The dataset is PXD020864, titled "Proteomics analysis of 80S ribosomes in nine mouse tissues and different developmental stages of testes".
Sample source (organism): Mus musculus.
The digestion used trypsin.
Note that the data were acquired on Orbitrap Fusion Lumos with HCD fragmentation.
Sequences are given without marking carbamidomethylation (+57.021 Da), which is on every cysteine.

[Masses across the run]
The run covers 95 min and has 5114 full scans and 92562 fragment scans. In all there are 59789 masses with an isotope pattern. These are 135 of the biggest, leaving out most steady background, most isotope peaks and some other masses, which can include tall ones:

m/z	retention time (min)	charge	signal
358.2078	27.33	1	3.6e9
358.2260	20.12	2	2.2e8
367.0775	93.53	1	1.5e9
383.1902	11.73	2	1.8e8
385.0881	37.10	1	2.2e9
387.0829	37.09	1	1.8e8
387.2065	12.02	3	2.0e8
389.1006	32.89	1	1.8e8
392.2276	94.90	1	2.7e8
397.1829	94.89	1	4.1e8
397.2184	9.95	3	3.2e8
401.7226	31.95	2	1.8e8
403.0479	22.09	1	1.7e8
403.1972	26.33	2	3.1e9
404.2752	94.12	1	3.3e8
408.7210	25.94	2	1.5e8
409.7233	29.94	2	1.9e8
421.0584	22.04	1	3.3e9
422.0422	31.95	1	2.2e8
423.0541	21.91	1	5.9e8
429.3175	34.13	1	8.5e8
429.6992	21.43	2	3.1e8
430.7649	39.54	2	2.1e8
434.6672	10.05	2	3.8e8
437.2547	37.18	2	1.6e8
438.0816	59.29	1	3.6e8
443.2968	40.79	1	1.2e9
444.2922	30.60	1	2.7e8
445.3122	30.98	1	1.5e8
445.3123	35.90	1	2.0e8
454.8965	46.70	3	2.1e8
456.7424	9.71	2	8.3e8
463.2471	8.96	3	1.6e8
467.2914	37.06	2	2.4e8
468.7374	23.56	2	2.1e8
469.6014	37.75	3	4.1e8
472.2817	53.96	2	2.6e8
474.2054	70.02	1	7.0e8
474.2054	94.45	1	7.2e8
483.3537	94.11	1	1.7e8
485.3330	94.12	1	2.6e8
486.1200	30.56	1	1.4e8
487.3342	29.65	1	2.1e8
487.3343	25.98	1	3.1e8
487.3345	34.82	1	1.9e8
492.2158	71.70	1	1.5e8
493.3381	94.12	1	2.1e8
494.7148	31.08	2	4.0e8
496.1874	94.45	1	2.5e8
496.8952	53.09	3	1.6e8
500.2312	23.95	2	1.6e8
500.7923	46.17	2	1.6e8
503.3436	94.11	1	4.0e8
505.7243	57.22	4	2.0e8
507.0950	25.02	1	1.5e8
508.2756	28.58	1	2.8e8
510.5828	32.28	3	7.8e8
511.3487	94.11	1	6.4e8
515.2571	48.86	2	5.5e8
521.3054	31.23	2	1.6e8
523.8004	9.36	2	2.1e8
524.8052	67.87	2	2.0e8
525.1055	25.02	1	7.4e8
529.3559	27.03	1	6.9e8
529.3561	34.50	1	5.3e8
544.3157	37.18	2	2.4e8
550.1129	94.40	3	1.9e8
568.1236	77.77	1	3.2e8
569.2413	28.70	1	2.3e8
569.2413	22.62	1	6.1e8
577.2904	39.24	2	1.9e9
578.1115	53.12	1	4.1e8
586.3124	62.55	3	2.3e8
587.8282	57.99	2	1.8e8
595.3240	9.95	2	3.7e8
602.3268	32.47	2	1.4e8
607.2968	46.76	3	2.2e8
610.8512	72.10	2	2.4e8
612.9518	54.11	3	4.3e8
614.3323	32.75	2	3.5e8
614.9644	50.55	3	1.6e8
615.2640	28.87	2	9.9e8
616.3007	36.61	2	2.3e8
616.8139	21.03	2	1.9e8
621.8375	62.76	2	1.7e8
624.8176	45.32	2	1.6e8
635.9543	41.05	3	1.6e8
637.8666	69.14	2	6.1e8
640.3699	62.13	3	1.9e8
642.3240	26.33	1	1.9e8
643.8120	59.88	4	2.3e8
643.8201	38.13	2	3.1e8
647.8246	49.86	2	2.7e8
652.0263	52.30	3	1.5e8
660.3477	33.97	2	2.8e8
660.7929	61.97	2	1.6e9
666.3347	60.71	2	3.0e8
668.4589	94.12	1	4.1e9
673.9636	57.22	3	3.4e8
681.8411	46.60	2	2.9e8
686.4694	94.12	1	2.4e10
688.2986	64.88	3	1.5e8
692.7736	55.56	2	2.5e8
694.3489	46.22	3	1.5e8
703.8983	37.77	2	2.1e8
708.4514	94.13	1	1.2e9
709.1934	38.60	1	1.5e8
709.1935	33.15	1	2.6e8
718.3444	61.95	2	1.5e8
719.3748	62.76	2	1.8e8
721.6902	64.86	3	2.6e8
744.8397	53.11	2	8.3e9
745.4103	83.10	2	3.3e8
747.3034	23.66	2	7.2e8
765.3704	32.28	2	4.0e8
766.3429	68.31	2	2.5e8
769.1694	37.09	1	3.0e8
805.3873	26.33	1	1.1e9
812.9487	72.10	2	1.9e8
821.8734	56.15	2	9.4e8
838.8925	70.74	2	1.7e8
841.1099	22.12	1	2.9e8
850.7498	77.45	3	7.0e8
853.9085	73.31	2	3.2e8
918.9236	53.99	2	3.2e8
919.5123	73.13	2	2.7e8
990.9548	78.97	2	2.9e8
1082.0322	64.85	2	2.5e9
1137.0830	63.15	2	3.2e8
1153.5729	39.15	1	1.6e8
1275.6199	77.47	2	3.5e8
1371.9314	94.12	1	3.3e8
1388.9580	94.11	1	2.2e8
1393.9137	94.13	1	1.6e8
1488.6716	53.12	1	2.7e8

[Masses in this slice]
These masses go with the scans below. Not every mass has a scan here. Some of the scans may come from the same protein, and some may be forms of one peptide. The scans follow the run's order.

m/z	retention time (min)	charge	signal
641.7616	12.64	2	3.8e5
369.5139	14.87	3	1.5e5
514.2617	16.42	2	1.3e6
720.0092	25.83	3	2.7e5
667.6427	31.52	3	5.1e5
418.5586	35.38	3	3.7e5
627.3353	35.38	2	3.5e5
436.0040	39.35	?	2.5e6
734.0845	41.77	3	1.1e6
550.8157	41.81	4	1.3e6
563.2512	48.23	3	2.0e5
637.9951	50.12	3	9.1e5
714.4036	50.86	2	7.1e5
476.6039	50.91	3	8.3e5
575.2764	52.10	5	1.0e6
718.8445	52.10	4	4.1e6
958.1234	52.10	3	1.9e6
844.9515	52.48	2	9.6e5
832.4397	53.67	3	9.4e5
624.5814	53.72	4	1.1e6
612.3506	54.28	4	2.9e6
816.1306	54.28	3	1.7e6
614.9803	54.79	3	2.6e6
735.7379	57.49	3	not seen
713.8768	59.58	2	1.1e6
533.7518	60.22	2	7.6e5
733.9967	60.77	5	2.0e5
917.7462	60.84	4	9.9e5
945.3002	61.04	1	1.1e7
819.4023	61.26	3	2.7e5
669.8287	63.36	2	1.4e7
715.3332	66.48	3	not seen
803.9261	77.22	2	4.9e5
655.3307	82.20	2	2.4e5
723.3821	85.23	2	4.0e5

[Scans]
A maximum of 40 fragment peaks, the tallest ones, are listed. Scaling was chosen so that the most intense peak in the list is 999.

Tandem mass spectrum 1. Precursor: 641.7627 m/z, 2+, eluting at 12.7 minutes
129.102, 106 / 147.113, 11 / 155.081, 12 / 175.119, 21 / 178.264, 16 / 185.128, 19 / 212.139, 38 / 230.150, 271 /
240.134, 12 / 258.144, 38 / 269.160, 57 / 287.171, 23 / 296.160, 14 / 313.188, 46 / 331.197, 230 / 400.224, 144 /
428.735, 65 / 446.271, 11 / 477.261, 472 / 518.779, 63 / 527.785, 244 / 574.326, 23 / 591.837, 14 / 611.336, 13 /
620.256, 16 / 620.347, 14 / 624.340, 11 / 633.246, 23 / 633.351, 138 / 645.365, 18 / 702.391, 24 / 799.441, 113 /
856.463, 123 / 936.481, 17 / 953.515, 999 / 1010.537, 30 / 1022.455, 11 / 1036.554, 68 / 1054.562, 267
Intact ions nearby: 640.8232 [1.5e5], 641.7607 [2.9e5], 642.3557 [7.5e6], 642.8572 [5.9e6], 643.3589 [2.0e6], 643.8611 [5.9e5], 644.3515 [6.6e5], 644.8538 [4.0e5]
Fragment assignments: {"y1-H2O": 129.102, "y1": 147.113, "p-NH3 2+": 633.246, "y9": 1022.455}
Peptide call: [Carbamyl]-GCSGDEREMAK
Match probability: 0.35

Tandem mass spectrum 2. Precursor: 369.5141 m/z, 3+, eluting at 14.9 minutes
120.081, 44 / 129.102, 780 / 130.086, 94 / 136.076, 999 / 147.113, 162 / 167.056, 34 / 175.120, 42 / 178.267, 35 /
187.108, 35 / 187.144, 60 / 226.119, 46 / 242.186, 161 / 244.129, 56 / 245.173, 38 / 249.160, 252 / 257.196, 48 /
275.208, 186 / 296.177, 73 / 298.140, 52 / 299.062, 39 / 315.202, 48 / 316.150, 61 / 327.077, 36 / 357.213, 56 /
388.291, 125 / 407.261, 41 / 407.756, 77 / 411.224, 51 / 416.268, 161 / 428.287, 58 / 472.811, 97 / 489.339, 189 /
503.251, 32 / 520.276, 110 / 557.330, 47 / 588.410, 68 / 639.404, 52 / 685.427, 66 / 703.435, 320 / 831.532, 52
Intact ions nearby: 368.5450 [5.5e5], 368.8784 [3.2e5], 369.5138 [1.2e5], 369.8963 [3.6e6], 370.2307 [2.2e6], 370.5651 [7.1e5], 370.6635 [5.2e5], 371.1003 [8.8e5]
Fragment assignments: none
Peptide call: unknown
Some peaks fit a peptide that may have been co-isolated: YLKDVTLKK, charge 3, m/z 369.90; its peaks: y1 147.113, y2 275.208, y3 388.291, y4 489.339, b4 520.276, y5 588.410, y6 703.435, y7 831.532

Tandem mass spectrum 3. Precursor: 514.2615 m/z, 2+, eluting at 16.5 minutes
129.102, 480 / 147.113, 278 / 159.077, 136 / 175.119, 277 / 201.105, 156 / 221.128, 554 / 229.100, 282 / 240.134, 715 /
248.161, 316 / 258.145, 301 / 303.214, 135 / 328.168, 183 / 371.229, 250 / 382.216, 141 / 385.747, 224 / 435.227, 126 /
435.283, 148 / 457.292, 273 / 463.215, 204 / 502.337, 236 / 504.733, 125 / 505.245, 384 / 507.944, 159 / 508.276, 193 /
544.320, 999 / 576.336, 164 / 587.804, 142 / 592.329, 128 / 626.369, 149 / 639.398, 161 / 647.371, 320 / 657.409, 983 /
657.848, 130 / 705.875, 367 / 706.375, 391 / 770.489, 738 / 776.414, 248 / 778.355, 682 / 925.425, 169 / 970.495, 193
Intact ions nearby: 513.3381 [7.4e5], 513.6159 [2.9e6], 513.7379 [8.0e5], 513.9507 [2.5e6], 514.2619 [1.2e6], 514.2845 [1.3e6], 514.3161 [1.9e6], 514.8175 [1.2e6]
Fragment assignments: none
Peptide call: not identified
Some peaks fit a peptide that may have been co-isolated: GTVLLSGPRK, charge 2, m/z 514.32; its peaks: y1 147.113, b2 159.077, b3 258.145, y2 303.214, b4 371.229, y5 544.320, y6 657.409, y7 770.489

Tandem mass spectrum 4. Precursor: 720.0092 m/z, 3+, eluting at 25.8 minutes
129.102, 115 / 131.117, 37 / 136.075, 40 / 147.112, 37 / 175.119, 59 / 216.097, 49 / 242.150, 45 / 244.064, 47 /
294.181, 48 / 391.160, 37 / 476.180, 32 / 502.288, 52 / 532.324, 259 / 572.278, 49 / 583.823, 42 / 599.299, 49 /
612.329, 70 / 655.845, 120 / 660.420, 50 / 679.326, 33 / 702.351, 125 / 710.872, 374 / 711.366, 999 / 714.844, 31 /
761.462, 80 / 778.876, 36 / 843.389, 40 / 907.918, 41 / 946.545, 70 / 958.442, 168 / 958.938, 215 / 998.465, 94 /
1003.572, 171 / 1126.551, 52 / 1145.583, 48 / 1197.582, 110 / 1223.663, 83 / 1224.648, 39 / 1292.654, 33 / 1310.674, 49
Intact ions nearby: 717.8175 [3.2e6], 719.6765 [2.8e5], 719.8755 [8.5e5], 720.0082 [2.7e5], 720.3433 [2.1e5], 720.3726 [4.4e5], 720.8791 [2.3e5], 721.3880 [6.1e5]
Fragment assignments: {"y1": 175.119, "b2": 242.150, "y10 2+": 572.278, "y12 2+": 679.326, "y13 2+": 714.844, "y14 2+": 778.876, "y15 2+": 843.389, "y16 2+": 907.918, "y17 2+": 958.442, "y17 2+ iso1": 958.938}
Peptide call: LQTEEQAVDSEGDSSLHRR picked at isotope +1
Match probability: 0.90

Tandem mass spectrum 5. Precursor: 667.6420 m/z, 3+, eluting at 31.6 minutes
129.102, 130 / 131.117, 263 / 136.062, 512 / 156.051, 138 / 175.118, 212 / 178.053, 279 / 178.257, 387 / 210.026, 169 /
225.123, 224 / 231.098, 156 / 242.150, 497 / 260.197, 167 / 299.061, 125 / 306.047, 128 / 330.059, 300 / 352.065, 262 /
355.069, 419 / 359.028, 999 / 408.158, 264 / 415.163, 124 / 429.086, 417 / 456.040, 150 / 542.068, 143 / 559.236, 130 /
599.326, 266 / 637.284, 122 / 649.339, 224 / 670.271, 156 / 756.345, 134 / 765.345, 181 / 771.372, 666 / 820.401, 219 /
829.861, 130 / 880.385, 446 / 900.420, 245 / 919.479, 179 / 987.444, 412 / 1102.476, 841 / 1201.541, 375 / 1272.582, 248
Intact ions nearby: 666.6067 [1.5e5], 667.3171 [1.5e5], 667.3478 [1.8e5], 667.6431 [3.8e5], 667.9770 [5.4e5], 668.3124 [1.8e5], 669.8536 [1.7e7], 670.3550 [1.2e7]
Fragment assignments: {"y1": 175.118, "b2-NH3": 225.123, "TE internal": 231.098, "b2": 242.150, "y5": 599.326, "y14-H2O 2+": 756.345, "y14 2+": 765.345, "y7": 771.372, "y15 2+": 829.861, "y16 2+": 880.385, "y8": 900.420, "y9": 987.444, "y10": 1102.476, "y11": 1201.541, "y12": 1272.582}
Peptide call: LQTEEQAVDSEGDSSLHR
Match probability: 0.99

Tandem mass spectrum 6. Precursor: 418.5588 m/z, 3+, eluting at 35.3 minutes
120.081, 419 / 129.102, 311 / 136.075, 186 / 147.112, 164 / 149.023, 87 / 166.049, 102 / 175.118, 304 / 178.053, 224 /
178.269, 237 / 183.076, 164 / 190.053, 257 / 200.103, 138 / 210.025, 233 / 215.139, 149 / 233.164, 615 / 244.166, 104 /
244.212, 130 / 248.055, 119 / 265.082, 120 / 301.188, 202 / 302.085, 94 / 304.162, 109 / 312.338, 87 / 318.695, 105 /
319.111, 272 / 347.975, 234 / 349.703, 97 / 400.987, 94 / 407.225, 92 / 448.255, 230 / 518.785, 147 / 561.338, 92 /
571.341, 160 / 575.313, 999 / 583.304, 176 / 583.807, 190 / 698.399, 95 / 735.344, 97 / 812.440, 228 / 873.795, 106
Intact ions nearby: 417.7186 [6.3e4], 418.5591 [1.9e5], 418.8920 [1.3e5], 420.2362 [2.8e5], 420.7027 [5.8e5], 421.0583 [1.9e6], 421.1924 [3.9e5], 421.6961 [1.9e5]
Fragment assignments: {"imm. F": 120.081, "y1-H2O": 129.102, "y1": 147.112, "b2-NH3": 183.076, "b2": 200.103, "y2": 244.166, "y3": 301.188, "y6 2+": 349.703, "y4": 448.255, "y9-H2O 2+": 518.785, "y5": 561.338, "y10-NH3 2+": 583.304, "y10-NH3 2+ iso1": 583.807, "y6": 698.399, "y7": 812.440}
Peptide call: AQEINHLFGPK
Match probability: 0.99

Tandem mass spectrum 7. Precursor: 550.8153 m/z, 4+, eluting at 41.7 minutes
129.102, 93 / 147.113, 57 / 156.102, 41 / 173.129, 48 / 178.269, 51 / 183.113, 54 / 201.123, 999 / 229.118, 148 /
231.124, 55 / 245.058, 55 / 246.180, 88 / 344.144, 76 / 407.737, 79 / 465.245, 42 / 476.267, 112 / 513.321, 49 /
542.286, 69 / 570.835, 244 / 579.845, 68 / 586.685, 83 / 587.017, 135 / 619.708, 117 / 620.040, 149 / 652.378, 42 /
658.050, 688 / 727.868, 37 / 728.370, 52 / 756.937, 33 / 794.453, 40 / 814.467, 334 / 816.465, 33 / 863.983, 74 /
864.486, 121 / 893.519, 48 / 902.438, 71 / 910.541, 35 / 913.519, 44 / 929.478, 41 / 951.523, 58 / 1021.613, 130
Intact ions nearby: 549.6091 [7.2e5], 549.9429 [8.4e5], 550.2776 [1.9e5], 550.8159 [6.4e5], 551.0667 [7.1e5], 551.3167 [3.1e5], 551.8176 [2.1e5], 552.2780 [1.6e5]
Fragment assignments: {"y1-H2O": 129.102, "y1": 147.113, "a2": 201.123, "b2": 229.118, "y2": 246.180, "b3": 344.144, "y7 2+": 407.737, "y8 2+": 476.267, "b5": 542.286, "y15 3+": 586.685, "y15 3+ iso1": 587.017, "y16 3+": 619.708, "y16 3+ iso1": 620.040, "y17 3+": 658.050, "y7": 814.467, "b16 2+": 913.519, "y8": 951.523}
Peptide call: DIDVVRPNIVKHPLTQEVK
Match probability: 0.99

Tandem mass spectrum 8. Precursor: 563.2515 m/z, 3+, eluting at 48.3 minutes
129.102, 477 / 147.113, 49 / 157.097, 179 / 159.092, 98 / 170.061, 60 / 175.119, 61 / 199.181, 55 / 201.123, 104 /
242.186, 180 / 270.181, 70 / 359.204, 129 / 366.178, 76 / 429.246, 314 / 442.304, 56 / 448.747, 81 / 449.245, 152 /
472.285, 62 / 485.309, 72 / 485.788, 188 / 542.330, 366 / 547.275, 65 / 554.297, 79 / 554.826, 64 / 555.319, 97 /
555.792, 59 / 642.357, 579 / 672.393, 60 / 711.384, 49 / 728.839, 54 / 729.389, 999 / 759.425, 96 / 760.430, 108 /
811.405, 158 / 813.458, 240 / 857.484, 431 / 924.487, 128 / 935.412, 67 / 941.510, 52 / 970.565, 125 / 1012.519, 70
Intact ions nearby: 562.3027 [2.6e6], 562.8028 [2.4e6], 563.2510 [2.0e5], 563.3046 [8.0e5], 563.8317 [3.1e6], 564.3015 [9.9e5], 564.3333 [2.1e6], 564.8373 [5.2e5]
Fragment assignments: {"imm. W": 159.092, "y1": 175.119, "y13 2+": 728.839, "y8": 935.412}
Peptide call: ACDLGHVWACANASR
Match probability: 0.60

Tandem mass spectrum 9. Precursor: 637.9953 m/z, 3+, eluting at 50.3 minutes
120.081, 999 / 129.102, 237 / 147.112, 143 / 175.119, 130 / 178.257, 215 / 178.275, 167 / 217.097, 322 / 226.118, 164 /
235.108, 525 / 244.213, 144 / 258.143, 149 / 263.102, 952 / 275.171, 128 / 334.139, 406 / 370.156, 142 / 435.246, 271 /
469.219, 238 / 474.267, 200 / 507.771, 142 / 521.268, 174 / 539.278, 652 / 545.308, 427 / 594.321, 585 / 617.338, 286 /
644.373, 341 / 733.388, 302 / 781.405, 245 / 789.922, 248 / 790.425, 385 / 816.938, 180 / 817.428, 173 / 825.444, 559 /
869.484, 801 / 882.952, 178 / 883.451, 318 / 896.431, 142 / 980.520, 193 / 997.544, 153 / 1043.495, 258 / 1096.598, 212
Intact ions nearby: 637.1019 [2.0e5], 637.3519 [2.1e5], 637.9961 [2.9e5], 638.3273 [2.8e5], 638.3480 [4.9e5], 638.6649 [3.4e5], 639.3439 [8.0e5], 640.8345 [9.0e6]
Fragment assignments: {"imm. F": 120.081, "y1-H2O": 129.102, "y1": 147.112, "QP internal": 226.118, "a2": 235.108, "y2-NH3": 258.143, "b2": 263.102, "y2": 275.171, "b3": 334.139, "TMH internal": 370.156, "y8 2+": 435.246, "y4": 474.267, "y5": 545.308, "y11 2+": 617.338, "y6": 644.373, "y13 2+": 733.388, "y14-NH3 2+": 781.405, "y14 2+": 789.922, "y14 2+ iso1": 790.425, "y15-NH3 2+": 816.938, "y15 2+": 825.444, "y8": 869.484, "y16 2+": 882.952, "y16 2+ iso1": 883.451, "y9-NH3": 980.520, "y9": 997.544, "b9": 1043.495}
Peptide call: FDALTMHVQPQVAAQQK
Match probability: 0.99

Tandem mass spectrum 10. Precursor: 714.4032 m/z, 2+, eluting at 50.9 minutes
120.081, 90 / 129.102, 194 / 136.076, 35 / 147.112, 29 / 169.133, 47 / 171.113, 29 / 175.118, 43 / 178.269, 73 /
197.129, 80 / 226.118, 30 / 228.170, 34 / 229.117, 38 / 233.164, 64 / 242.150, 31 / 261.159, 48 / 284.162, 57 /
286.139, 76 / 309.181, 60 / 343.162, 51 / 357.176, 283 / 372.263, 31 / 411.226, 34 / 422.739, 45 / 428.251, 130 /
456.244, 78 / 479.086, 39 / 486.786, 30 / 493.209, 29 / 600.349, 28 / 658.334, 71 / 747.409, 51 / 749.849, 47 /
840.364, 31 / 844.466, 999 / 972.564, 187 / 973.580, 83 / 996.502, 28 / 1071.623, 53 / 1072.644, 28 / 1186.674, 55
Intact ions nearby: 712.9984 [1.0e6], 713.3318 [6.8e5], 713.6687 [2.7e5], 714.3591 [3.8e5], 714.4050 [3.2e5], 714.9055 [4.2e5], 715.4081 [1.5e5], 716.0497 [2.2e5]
Fragment assignments: {"imm. F": 120.081, "GL internal": 171.113, "y1": 175.118, "VK internal": 228.170, "LD internal": 229.117, "FI-CO internal": 233.164, "b3": 242.150, "FI internal": 261.159, "b6-NH3 2+": 284.162, "GLD internal": 286.139, "b4": 357.176, "y7 2+": 422.739, "a5": 428.251, "b5": 456.244, "y8 2+": 486.786, "y5": 600.349, "y6": 747.409, "y7": 844.466, "y8": 972.564, "y9": 1071.623, "y10": 1186.674}
Peptide call: AGLDVKPFITNPR
Match probability: 0.99

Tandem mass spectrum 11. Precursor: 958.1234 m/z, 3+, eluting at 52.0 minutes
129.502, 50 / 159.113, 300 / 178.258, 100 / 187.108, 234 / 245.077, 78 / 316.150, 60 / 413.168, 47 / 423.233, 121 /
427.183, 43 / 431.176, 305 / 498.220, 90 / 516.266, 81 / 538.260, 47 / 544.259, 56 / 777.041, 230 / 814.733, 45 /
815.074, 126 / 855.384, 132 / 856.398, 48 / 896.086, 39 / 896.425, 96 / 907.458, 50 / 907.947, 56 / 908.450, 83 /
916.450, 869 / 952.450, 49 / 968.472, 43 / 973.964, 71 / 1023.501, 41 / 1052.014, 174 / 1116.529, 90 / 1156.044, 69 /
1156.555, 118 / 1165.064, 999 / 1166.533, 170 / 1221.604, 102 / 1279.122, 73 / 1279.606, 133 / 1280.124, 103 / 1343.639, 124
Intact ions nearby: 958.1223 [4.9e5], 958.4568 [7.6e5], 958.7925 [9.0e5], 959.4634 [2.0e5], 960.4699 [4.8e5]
Fragment assignments: {"a2": 159.113, "b2": 187.108, "ED internal": 245.077, "b3": 316.150, "b4-H2O": 413.168, "y3": 423.233, "b4": 431.176, "PEGVD internal": 498.220, "a5": 516.266, "y4": 538.260, "b5": 544.259, "y7": 855.384, "y23 3+": 896.086, "y23 3+ iso1": 896.425, "y15-H2O 2+": 907.458, "y15-NH3 2+": 907.947, "b9-H2O": 908.450, "y15 2+": 916.450, "p-NH3 3+": 952.450, "y8": 968.472, "y16 2+": 973.964, "y17 2+": 1023.501, "y18 2+": 1052.014, "y19 2+": 1116.529, "y20-H2O 2+": 1156.044, "y20-NH3 2+": 1156.555, "y20 2+": 1165.064, "y21 2+": 1221.604, "y22 2+": 1279.122, "y23 2+": 1343.639}
Peptide call: SVEDLPEGVDPSRKEEHLSTEDFTR
Match probability: 0.99

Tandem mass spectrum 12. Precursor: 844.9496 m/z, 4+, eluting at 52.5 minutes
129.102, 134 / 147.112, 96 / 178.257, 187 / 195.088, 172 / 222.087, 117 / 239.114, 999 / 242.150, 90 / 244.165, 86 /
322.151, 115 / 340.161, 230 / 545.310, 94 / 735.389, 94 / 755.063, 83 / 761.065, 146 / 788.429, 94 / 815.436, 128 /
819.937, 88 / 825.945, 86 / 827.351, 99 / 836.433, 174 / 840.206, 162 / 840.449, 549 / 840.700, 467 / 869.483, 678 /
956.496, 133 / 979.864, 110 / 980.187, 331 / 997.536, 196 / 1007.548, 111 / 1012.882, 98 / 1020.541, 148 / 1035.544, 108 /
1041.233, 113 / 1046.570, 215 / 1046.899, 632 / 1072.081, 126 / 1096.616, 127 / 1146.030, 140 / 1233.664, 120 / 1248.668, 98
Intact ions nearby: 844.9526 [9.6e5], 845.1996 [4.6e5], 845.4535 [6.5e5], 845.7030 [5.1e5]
Fragment assignments: {"y1-H2O": 129.102, "y1": 147.112, "b2": 239.114, "VAA internal": 242.150, "b3-H2O": 322.151, "b3": 340.161, "y5": 545.310, "b8-H2O": 735.389, "b23 3+": 836.433, "p-H2O 4+": 840.206, "p-NH3 4+": 840.449, "p-NH3 4+ iso1": 840.700, "y8": 869.483, "y17 2+": 956.496, "y27 3+": 979.864, "y9": 997.536, "y28 3+": 1012.882, "y18 2+": 1020.541, "y29 3+": 1046.570, "y29 3+ iso1": 1046.899, "b20 2+": 1072.081, "y10": 1096.616, "y11": 1233.664}
Peptide call: THTVGSVAKVEQVKFDALTMHVQPQVAAQQK picked at isotope +1
Match probability: 0.85

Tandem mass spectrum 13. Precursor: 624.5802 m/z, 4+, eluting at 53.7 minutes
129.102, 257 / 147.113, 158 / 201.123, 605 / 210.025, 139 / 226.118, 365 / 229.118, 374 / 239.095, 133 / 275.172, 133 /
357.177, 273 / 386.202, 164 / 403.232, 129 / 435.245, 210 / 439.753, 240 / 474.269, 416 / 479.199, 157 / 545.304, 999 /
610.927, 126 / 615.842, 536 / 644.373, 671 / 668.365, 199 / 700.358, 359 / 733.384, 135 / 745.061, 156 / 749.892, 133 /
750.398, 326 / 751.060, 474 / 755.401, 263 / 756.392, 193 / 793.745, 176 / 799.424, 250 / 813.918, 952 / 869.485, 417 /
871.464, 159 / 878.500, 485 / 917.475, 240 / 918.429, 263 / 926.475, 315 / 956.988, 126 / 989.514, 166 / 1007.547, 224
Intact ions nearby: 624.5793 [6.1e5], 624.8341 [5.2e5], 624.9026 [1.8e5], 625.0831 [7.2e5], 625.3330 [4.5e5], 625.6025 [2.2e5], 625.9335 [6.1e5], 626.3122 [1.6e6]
Relative to scan 9, the neutral mass is about 583.33 Da heavier. The peaks in common include that scan's y1, y2, y4, y5, y6, y8, y8 2+ and y13 2+. Shifted by that mass: that scan's b3 to 917.475 (b8 here).
Fragment assignments: {"y1-H2O": 129.102, "y1": 147.113, "a2": 201.123, "QP internal": 226.118, "b2": 229.118, "y2": 275.172, "b3": 357.177, "y3-NH3": 386.202, "y3": 403.232, "y8 2+": 435.245, "y4": 474.269, "y5": 545.304, "y6": 644.373, "b12 2+": 700.358, "y13 2+": 733.384, "b13 2+": 749.892, "y7-NH3": 755.401, "y21 3+": 799.424, "b14 2+": 813.918, "y8": 869.485, "b8": 917.475, "b16 2+": 926.475}
Peptide call: VEQVKFDALTMHVQPQVAAQQK
Match probability: 0.99

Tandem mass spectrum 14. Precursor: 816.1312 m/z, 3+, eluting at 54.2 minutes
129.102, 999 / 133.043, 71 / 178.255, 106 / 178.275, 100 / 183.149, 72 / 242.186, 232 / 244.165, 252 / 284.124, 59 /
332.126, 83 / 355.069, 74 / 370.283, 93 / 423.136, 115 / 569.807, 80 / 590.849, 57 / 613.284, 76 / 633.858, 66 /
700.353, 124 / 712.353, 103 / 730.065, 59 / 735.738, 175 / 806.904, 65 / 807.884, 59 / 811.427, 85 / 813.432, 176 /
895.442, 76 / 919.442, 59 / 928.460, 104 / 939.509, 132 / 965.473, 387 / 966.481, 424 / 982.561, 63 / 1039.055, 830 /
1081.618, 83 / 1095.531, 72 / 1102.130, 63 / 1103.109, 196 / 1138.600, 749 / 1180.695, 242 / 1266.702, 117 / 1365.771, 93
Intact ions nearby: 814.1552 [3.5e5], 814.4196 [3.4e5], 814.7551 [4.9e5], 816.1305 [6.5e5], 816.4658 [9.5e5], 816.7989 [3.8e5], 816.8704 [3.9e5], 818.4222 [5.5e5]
Fragment assignments: {"y1-H2O": 129.102, "b2": 242.186, "y2": 244.165, "PAD internal": 284.124, "b3": 370.283, "y10 2+": 569.807, "b11 2+": 590.849, "PADITD internal": 613.284, "y11 2+": 633.858, "y6": 700.353, "y20 3+": 735.738, "y7": 813.432, "y8": 928.460, "b9": 982.561, "y19 2+": 1039.055, "b10": 1081.618, "b20 2+": 1102.130, "y20 2+": 1103.109, "y10": 1138.600, "b11": 1180.695, "y11": 1266.702, "y12": 1365.771}
Peptide call: LKKPADITDVVKPIDLPTEEPK
Match probability: 0.90

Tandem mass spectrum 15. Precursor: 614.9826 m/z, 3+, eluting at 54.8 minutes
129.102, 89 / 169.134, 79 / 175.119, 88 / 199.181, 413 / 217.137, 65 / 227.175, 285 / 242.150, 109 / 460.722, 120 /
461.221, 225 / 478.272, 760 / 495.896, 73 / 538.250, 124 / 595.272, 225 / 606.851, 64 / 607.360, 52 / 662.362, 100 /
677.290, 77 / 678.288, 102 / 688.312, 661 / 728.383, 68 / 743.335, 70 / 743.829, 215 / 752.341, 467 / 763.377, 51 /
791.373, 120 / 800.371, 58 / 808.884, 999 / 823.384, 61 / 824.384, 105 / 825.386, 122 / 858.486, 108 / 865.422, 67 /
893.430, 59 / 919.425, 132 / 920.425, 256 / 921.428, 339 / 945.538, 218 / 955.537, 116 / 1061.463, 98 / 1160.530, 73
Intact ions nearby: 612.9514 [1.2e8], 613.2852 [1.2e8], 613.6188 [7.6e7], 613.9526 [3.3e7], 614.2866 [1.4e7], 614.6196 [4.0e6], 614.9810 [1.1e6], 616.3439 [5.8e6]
Fragment assignments: {"y1": 175.119, "a2": 199.181, "b2": 227.175, "IQ internal": 242.150, "y9 2+": 538.250, "y10 2+": 595.272, "y11 2+": 688.312, "y12-H2O 2+": 743.335, "y12-NH3 2+": 743.829, "y12 2+": 752.341, "y13-NH3 2+": 800.371, "y13 2+": 808.884, "y14 2+": 865.422, "y7": 921.428}
Peptide call: LIIQWNGPESNRMER
Match probability: 0.99

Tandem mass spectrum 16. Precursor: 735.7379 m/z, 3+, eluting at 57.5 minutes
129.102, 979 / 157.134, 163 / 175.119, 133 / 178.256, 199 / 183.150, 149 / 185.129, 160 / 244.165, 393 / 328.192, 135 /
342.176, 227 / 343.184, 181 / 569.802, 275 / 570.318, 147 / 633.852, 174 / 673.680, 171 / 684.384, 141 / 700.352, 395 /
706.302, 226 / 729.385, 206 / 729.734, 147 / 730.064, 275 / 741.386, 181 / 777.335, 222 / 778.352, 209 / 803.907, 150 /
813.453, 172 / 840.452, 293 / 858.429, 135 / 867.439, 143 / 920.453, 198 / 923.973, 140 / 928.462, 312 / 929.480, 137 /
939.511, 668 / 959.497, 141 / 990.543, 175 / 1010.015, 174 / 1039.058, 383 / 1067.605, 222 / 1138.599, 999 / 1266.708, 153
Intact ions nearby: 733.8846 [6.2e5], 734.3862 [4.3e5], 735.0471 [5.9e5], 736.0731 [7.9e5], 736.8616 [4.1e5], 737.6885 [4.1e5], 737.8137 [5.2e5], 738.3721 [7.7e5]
Against scan 14, this peptide measures about 241.18 Da lighter. The peaks in common include scan 14's y2, y6, y8, y10, y10 2+, y11, y11 2+ and y19 2+. Moved by the same mass: that scan's b9 to 741.386 (b7 here), b10 to 840.452 (b8 here), b11 to 939.511 (b9 here).
Fragment assignments: {"y1-H2O": 129.102, "y2": 244.165, "y10 2+": 569.802, "y11 2+": 633.852, "y6": 700.352, "p-H2O 3+": 729.734, "p-NH3 3+": 730.064, "b7": 741.386, "b8": 840.452, "y8": 928.462, "b9": 939.511, "y18 2+": 990.543, "y19 2+": 1039.058, "b10": 1067.605, "y10": 1138.599, "y11": 1266.708}
Peptide call: KPADITDVVKPIDLPTEEPK
Match probability: 0.90

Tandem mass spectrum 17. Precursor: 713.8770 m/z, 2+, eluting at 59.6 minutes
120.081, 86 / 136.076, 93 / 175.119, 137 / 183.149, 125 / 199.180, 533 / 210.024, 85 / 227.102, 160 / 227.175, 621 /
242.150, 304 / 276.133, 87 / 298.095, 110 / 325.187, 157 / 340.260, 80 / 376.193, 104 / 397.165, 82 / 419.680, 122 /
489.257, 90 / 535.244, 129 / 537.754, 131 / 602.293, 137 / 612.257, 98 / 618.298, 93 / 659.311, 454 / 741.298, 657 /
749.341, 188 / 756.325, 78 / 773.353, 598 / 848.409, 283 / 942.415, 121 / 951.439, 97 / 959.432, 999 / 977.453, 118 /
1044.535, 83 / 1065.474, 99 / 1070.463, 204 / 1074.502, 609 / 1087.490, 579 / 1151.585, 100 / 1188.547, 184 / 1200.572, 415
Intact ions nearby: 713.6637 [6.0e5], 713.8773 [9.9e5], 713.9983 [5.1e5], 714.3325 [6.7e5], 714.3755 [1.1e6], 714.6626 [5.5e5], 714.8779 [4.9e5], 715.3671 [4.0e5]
Fragment assignments: {"y1": 175.119, "a2": 199.180, "PE internal": 227.102, "b2": 227.175, "IQ internal": 242.150, "b3": 340.260, "y3": 376.193, "y9-H2O 2+": 535.244, "y5": 602.293, "y6": 659.311, "y7-NH3": 756.325, "y7": 773.353, "y8-NH3": 942.415, "y8": 959.432, "y9-NH3": 1070.463, "y9": 1087.490, "y10": 1200.572}
Peptide call: LIIQWNGPESNR
Match probability: 0.99
Likely interfering peptide: HCVSAGEPINPEVMEQWR, charge 3, m/z 713.66; its peaks: b2 298.095, b3 397.165, y3 489.257, b6 612.257, y4 618.298, b7 741.298, y5 749.341, y6 848.409, b9 951.439, y7 977.453, b10 1065.474, y8 1074.502, y9 1188.547

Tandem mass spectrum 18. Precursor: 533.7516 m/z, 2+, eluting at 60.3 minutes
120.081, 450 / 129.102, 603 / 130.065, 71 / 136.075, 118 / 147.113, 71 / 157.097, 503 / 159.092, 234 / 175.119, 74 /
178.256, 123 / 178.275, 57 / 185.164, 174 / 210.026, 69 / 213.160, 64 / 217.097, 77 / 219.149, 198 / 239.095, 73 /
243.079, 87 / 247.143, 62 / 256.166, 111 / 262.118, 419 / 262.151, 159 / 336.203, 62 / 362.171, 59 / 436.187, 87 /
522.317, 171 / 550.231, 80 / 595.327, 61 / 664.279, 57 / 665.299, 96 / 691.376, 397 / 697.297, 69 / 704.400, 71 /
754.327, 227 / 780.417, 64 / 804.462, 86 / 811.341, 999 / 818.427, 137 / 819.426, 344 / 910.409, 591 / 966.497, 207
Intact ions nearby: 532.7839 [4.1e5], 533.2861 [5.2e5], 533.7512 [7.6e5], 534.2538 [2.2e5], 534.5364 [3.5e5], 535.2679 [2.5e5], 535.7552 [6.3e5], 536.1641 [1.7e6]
Fragment assignments: {"imm. F": 120.081, "a1": 129.102, "y1": 147.113, "b1": 157.097, "b2": 256.166, "FN internal": 262.118, "y3": 436.187, "y4": 550.231, "y5": 697.297, "y6": 754.327, "y7": 811.341, "y8": 910.409}
Peptide call: [Carbamyl]-IVGGFNCEK
Match probability: 0.85

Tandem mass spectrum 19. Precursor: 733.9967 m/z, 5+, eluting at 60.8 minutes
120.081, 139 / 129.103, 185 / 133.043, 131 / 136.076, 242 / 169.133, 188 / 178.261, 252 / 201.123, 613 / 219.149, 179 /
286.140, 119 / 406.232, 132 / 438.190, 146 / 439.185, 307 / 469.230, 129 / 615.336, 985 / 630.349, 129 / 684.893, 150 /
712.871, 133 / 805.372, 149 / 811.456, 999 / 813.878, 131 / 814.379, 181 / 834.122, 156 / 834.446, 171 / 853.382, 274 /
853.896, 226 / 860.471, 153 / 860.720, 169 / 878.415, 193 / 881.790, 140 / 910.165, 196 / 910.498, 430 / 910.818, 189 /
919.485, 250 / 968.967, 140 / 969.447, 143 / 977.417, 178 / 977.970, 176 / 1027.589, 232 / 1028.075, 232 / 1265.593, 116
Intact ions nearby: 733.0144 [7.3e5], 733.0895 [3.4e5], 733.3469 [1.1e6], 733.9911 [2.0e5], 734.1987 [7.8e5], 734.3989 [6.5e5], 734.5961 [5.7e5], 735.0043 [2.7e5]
Fragment assignments: {"y1-H2O": 129.103, "imm. C(cam)": 133.043, "a2": 201.123, "DGI internal": 286.140, "y7 2+": 406.232, "PLEE internal": 469.230, "y5": 615.336, "b12-H2O 2+": 684.893, "y7": 811.456, "b23 3+": 881.790, "b24 3+": 919.485}
Peptide call: DIDVVRPNIVKHPLTQEVKECDGIVPVPLEEK
Match probability: 0.60

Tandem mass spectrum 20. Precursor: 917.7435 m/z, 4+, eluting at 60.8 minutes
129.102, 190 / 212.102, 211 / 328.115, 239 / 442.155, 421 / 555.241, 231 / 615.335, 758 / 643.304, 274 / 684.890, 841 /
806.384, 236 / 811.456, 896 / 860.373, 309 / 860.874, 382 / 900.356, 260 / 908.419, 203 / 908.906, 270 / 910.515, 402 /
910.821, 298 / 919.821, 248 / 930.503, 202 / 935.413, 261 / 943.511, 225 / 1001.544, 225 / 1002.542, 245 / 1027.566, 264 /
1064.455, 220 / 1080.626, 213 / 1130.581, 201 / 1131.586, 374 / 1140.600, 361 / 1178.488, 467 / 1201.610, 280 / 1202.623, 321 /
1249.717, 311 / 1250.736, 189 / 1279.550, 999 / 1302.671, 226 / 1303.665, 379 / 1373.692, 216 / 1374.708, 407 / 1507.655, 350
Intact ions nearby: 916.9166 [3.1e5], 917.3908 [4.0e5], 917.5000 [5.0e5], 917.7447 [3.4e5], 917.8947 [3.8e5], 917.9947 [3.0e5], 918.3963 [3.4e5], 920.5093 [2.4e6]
Fragment assignments: {"y1-H2O": 129.102, "y5": 615.335, "b12-H2O 2+": 684.890, "y7": 811.456, "y8": 910.515, "y24 3+": 919.821, "b18 2+": 1027.566, "y10": 1080.626, "y20-H2O 2+": 1131.586, "y20 2+": 1140.600, "b11": 1249.717}
Peptide call: DIDVVRPNIVKHPLTQEVKECDGIVPVPLEEK picked at isotope +2
Match probability: 0.90

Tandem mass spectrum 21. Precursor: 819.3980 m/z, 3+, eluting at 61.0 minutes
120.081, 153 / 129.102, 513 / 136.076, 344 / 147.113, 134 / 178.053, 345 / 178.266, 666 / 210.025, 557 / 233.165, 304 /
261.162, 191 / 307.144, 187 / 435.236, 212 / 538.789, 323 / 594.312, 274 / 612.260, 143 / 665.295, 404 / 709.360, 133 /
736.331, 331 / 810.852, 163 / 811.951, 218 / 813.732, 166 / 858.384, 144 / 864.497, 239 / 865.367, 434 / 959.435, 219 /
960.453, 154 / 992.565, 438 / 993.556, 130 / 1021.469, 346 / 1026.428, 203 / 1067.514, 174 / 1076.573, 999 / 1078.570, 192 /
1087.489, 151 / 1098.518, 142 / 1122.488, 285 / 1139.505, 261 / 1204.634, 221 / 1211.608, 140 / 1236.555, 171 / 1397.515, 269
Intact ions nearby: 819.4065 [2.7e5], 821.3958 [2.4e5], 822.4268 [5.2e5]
Fragment assignments: {"imm. F": 120.081, "y1-H2O": 129.102, "imm. Y": 136.076, "y1": 147.113, "a2": 233.165, "b2": 261.162, "y2": 307.144, "y6": 665.295, "b12-H2O 2+": 709.360, "y7": 736.331, "p-NH3 3+": 813.732, "y8": 865.367, "b8": 992.565, "y10": 1021.469, "y20 2+": 1098.518, "y11": 1122.488, "y12": 1236.555}
Peptide call: LFNYNKVLPMNTGVEAGETACK
Match probability: 0.90

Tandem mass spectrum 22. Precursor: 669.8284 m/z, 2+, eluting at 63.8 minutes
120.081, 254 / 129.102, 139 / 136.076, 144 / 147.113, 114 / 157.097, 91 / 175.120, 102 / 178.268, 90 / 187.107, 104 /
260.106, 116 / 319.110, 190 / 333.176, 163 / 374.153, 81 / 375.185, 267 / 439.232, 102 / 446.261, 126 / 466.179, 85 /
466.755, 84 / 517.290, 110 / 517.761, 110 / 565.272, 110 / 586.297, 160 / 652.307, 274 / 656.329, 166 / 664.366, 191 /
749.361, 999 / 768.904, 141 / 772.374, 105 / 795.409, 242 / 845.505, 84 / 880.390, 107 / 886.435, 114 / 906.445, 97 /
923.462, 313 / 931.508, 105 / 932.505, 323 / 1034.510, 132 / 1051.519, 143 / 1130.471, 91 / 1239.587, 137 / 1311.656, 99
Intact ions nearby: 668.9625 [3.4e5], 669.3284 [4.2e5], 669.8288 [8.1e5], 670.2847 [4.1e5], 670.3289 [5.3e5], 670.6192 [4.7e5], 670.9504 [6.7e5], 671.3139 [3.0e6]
Fragment assignments: {"imm. F": 120.081, "a2": 129.102, "y1": 147.113, "b2": 157.097, "y3": 333.176, "y4": 446.261, "y5": 517.290, "y6": 664.366, "y7": 795.409, "y8-NH3": 906.445, "y8": 923.462, "y9-NH3": 1034.510, "y9": 1051.519, "y11": 1239.587}
Peptide call: VGMQQMFALGEK
Match probability: 0.99

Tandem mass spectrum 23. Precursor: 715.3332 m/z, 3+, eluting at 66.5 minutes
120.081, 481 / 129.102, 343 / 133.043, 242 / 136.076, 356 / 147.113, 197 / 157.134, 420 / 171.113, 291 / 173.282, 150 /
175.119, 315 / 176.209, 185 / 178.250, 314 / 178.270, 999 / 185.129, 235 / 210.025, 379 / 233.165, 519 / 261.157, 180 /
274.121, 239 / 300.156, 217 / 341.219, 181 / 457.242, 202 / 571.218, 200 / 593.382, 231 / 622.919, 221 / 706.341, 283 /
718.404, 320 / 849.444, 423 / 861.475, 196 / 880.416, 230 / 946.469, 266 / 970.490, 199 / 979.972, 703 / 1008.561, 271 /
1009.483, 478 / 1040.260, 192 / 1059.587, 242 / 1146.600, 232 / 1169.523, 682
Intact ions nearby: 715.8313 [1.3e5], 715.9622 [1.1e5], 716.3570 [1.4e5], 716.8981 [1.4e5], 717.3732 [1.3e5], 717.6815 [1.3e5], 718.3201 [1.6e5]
Fragment assignments: none
Peptide call: unassigned

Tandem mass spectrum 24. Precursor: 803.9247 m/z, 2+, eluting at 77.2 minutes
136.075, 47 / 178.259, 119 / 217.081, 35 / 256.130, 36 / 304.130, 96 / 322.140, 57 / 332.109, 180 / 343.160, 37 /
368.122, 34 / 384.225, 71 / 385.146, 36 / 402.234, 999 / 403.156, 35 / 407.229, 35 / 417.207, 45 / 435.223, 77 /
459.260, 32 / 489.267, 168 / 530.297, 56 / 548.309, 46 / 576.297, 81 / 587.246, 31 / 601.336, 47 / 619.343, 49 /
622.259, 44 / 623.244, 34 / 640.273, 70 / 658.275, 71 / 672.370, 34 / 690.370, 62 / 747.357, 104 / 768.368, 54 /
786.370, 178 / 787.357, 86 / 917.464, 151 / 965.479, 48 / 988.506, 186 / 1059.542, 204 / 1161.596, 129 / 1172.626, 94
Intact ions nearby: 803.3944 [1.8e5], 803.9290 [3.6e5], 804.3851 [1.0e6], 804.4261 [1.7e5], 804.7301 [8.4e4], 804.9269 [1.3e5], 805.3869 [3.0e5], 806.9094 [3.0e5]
Fragment assignments: {"y8 2+": 459.260, "b4": 489.267, "b5": 576.297, "y5-H2O": 601.336, "y5": 619.343, "b7": 747.357, "b9": 988.506}
Peptide call: FLIDSNGQIITTER
Match probability: 0.90

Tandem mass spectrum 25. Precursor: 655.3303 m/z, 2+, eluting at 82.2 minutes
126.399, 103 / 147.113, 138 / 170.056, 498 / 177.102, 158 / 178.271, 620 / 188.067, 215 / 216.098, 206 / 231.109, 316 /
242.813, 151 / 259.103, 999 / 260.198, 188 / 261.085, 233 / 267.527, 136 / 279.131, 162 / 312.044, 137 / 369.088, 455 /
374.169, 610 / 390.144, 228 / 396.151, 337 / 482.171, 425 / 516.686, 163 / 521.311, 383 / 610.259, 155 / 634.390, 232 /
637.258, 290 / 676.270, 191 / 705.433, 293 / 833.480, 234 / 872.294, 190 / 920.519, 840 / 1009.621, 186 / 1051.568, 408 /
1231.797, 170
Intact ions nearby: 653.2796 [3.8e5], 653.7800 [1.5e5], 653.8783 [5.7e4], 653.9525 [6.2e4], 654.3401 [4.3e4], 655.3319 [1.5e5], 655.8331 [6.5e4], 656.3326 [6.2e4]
Fragment assignments: {"y1": 147.113, "b2-H2O": 170.056, "b2": 188.067, "SQ internal": 216.098, "a3": 231.109, "b3": 259.103, "y2": 260.198, "b4": 390.144, "y4": 521.311, "y5": 634.390, "b7": 676.270, "y6": 705.433, "y7": 833.480, "y8": 920.519, "y9": 1051.568}
Peptide call: [Carbamyl]-SGAMSQALNFIK
Match probability: 0.90

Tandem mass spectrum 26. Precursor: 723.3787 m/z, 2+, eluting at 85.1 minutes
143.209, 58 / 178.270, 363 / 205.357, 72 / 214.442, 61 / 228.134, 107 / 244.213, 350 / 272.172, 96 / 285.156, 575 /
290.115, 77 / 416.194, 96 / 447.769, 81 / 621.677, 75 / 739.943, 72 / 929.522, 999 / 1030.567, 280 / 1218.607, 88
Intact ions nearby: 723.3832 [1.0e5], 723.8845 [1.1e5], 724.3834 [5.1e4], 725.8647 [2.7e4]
Fragment assignments: {"b2": 228.134, "y2": 272.172, "b3": 285.156, "GMT internal": 290.115, "b4": 416.194, "y9": 929.522, "y10": 1030.567}
Peptide call: [Carbamyl]-ALGMTPAAFSALPR
Match probability: 0.40

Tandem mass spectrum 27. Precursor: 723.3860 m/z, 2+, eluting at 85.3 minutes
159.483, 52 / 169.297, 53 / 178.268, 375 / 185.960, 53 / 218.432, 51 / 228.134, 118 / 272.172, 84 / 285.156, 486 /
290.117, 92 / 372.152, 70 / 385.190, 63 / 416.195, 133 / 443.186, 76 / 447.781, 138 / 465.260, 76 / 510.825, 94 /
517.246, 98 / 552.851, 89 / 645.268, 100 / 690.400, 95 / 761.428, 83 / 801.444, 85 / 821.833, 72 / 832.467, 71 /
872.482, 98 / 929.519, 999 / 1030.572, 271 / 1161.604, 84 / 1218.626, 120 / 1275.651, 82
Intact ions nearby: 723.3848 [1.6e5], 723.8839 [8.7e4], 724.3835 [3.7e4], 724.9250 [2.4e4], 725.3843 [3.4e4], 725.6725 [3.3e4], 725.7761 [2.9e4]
Fragment assignments: {"b2": 228.134, "y2": 272.172, "b3": 285.156, "GMT internal": 290.117, "b4": 416.195, "y9 2+": 465.260, "b5": 517.246, "y6": 690.400, "y7": 761.428, "y8": 832.467, "y9": 929.519, "y10": 1030.572, "y11": 1161.604, "y12": 1218.626}
Peptide call: [Carbamyl]-ALGMTPAAFSALPR
Match probability: 0.90

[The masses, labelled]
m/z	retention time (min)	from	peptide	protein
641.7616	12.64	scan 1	[Carbamyl]-GCSGDEREMAK (only a guess)	Vil1, if the peptide is right
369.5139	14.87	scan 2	unknown	-
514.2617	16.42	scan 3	unknown	-
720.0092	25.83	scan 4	LQTEEQAVDSEGDSSLHRR picked at isotope +1	Tmem175
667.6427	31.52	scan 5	LQTEEQAVDSEGDSSLHR	Tmem175
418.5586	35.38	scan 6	AQEINHLFGPK	Aspa
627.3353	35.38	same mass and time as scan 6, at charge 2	AQEINHLFGPK	Aspa
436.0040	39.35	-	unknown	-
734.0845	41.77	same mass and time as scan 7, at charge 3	DIDVVRPNIVKHPLTQEVK	Mrps6
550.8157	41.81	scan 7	DIDVVRPNIVKHPLTQEVK	Mrps6
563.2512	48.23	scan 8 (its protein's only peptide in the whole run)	ACDLGHVWACANASR (uncertain)	Coa7, if the peptide is right (rests on one peptide)
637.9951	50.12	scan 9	FDALTMHVQPQVAAQQK	Vil1
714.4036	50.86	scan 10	AGLDVKPFITNPR	Aspa
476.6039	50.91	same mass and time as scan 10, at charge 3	AGLDVKPFITNPR	Aspa
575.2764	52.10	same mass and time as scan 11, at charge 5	SVEDLPEGVDPSRKEEHLSTEDFTR	Vil1
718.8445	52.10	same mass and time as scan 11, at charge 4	SVEDLPEGVDPSRKEEHLSTEDFTR	Vil1
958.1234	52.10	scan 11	SVEDLPEGVDPSRKEEHLSTEDFTR	Vil1
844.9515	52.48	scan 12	THTVGSVAKVEQVKFDALTMHVQPQVAAQQK picked at isotope +1	Vil1
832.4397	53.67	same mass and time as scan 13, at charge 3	VEQVKFDALTMHVQPQVAAQQK	Vil1
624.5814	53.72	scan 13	VEQVKFDALTMHVQPQVAAQQK	Vil1
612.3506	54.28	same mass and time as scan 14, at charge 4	LKKPADITDVVKPIDLPTEEPK	Klk1 (or a close relative)
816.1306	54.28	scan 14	LKKPADITDVVKPIDLPTEEPK	Klk1 (or a close relative)
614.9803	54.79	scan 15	LIIQWNGPESNRMER	Vil1
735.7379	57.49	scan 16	KPADITDVVKPIDLPTEEPK	Klk1 (or a close relative)
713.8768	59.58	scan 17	LIIQWNGPESNR	Vil1
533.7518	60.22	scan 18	[Carbamyl]-IVGGFNCEK	Klk1 (or a close relative)
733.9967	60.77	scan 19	DIDVVRPNIVKHPLTQEVKECDGIVPVPLEEK (uncertain)	Mrps6, if the peptide is right
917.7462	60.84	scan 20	DIDVVRPNIVKHPLTQEVKECDGIVPVPLEEK picked at isotope +2	Mrps6
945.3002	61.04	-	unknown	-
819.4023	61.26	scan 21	LFNYNKVLPMNTGVEAGETACK	Oat
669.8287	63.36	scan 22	VGMQQMFALGEK	Acp6
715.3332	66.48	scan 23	unknown	-
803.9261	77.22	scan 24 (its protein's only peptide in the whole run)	FLIDSNGQIITTER	Fat3 (rests on one peptide)
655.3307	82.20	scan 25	[Carbamyl]-SGAMSQALNFIK	Vil1
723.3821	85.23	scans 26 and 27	[Carbamyl]-ALGMTPAAFSALPR	Vil1

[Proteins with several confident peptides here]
- Scans 4 and 5: 2 peptides of Endosomal/lysosomal proton channel TMEM175 (Tmem175, Q9CXY1). These scans cover residues 4-22 of its 499 residues.
- Scans 6 and 10: 2 peptides of Aspartoacylase (Aspa, Q8R3P0). These scans cover residues 43-55 and 92-102 of its 312 residues.
- Scans 7 and 20: 2 peptides of Small ribosomal subunit protein bS6m (Mrps6, P58064). These scans cover residues 85-116 of its 125 residues. Scan 19 may belong here too.
- Scans 9, 11, 12, 13, 15, 17, 25 and 27: 8 peptides of Villin-1 (Vil1, Q62468). These scans cover residues 173-187, 309-320, 361-391 and 776-814 of its 827 residues. Scans 1 and 26 may belong here too.
- Scans 14, 16 and 18: 3 peptides of Kallikrein-1 (Klk1, P15947). These scans cover residues 25-33 and 126-147 of its 261 residues. Each could also come from a close relative.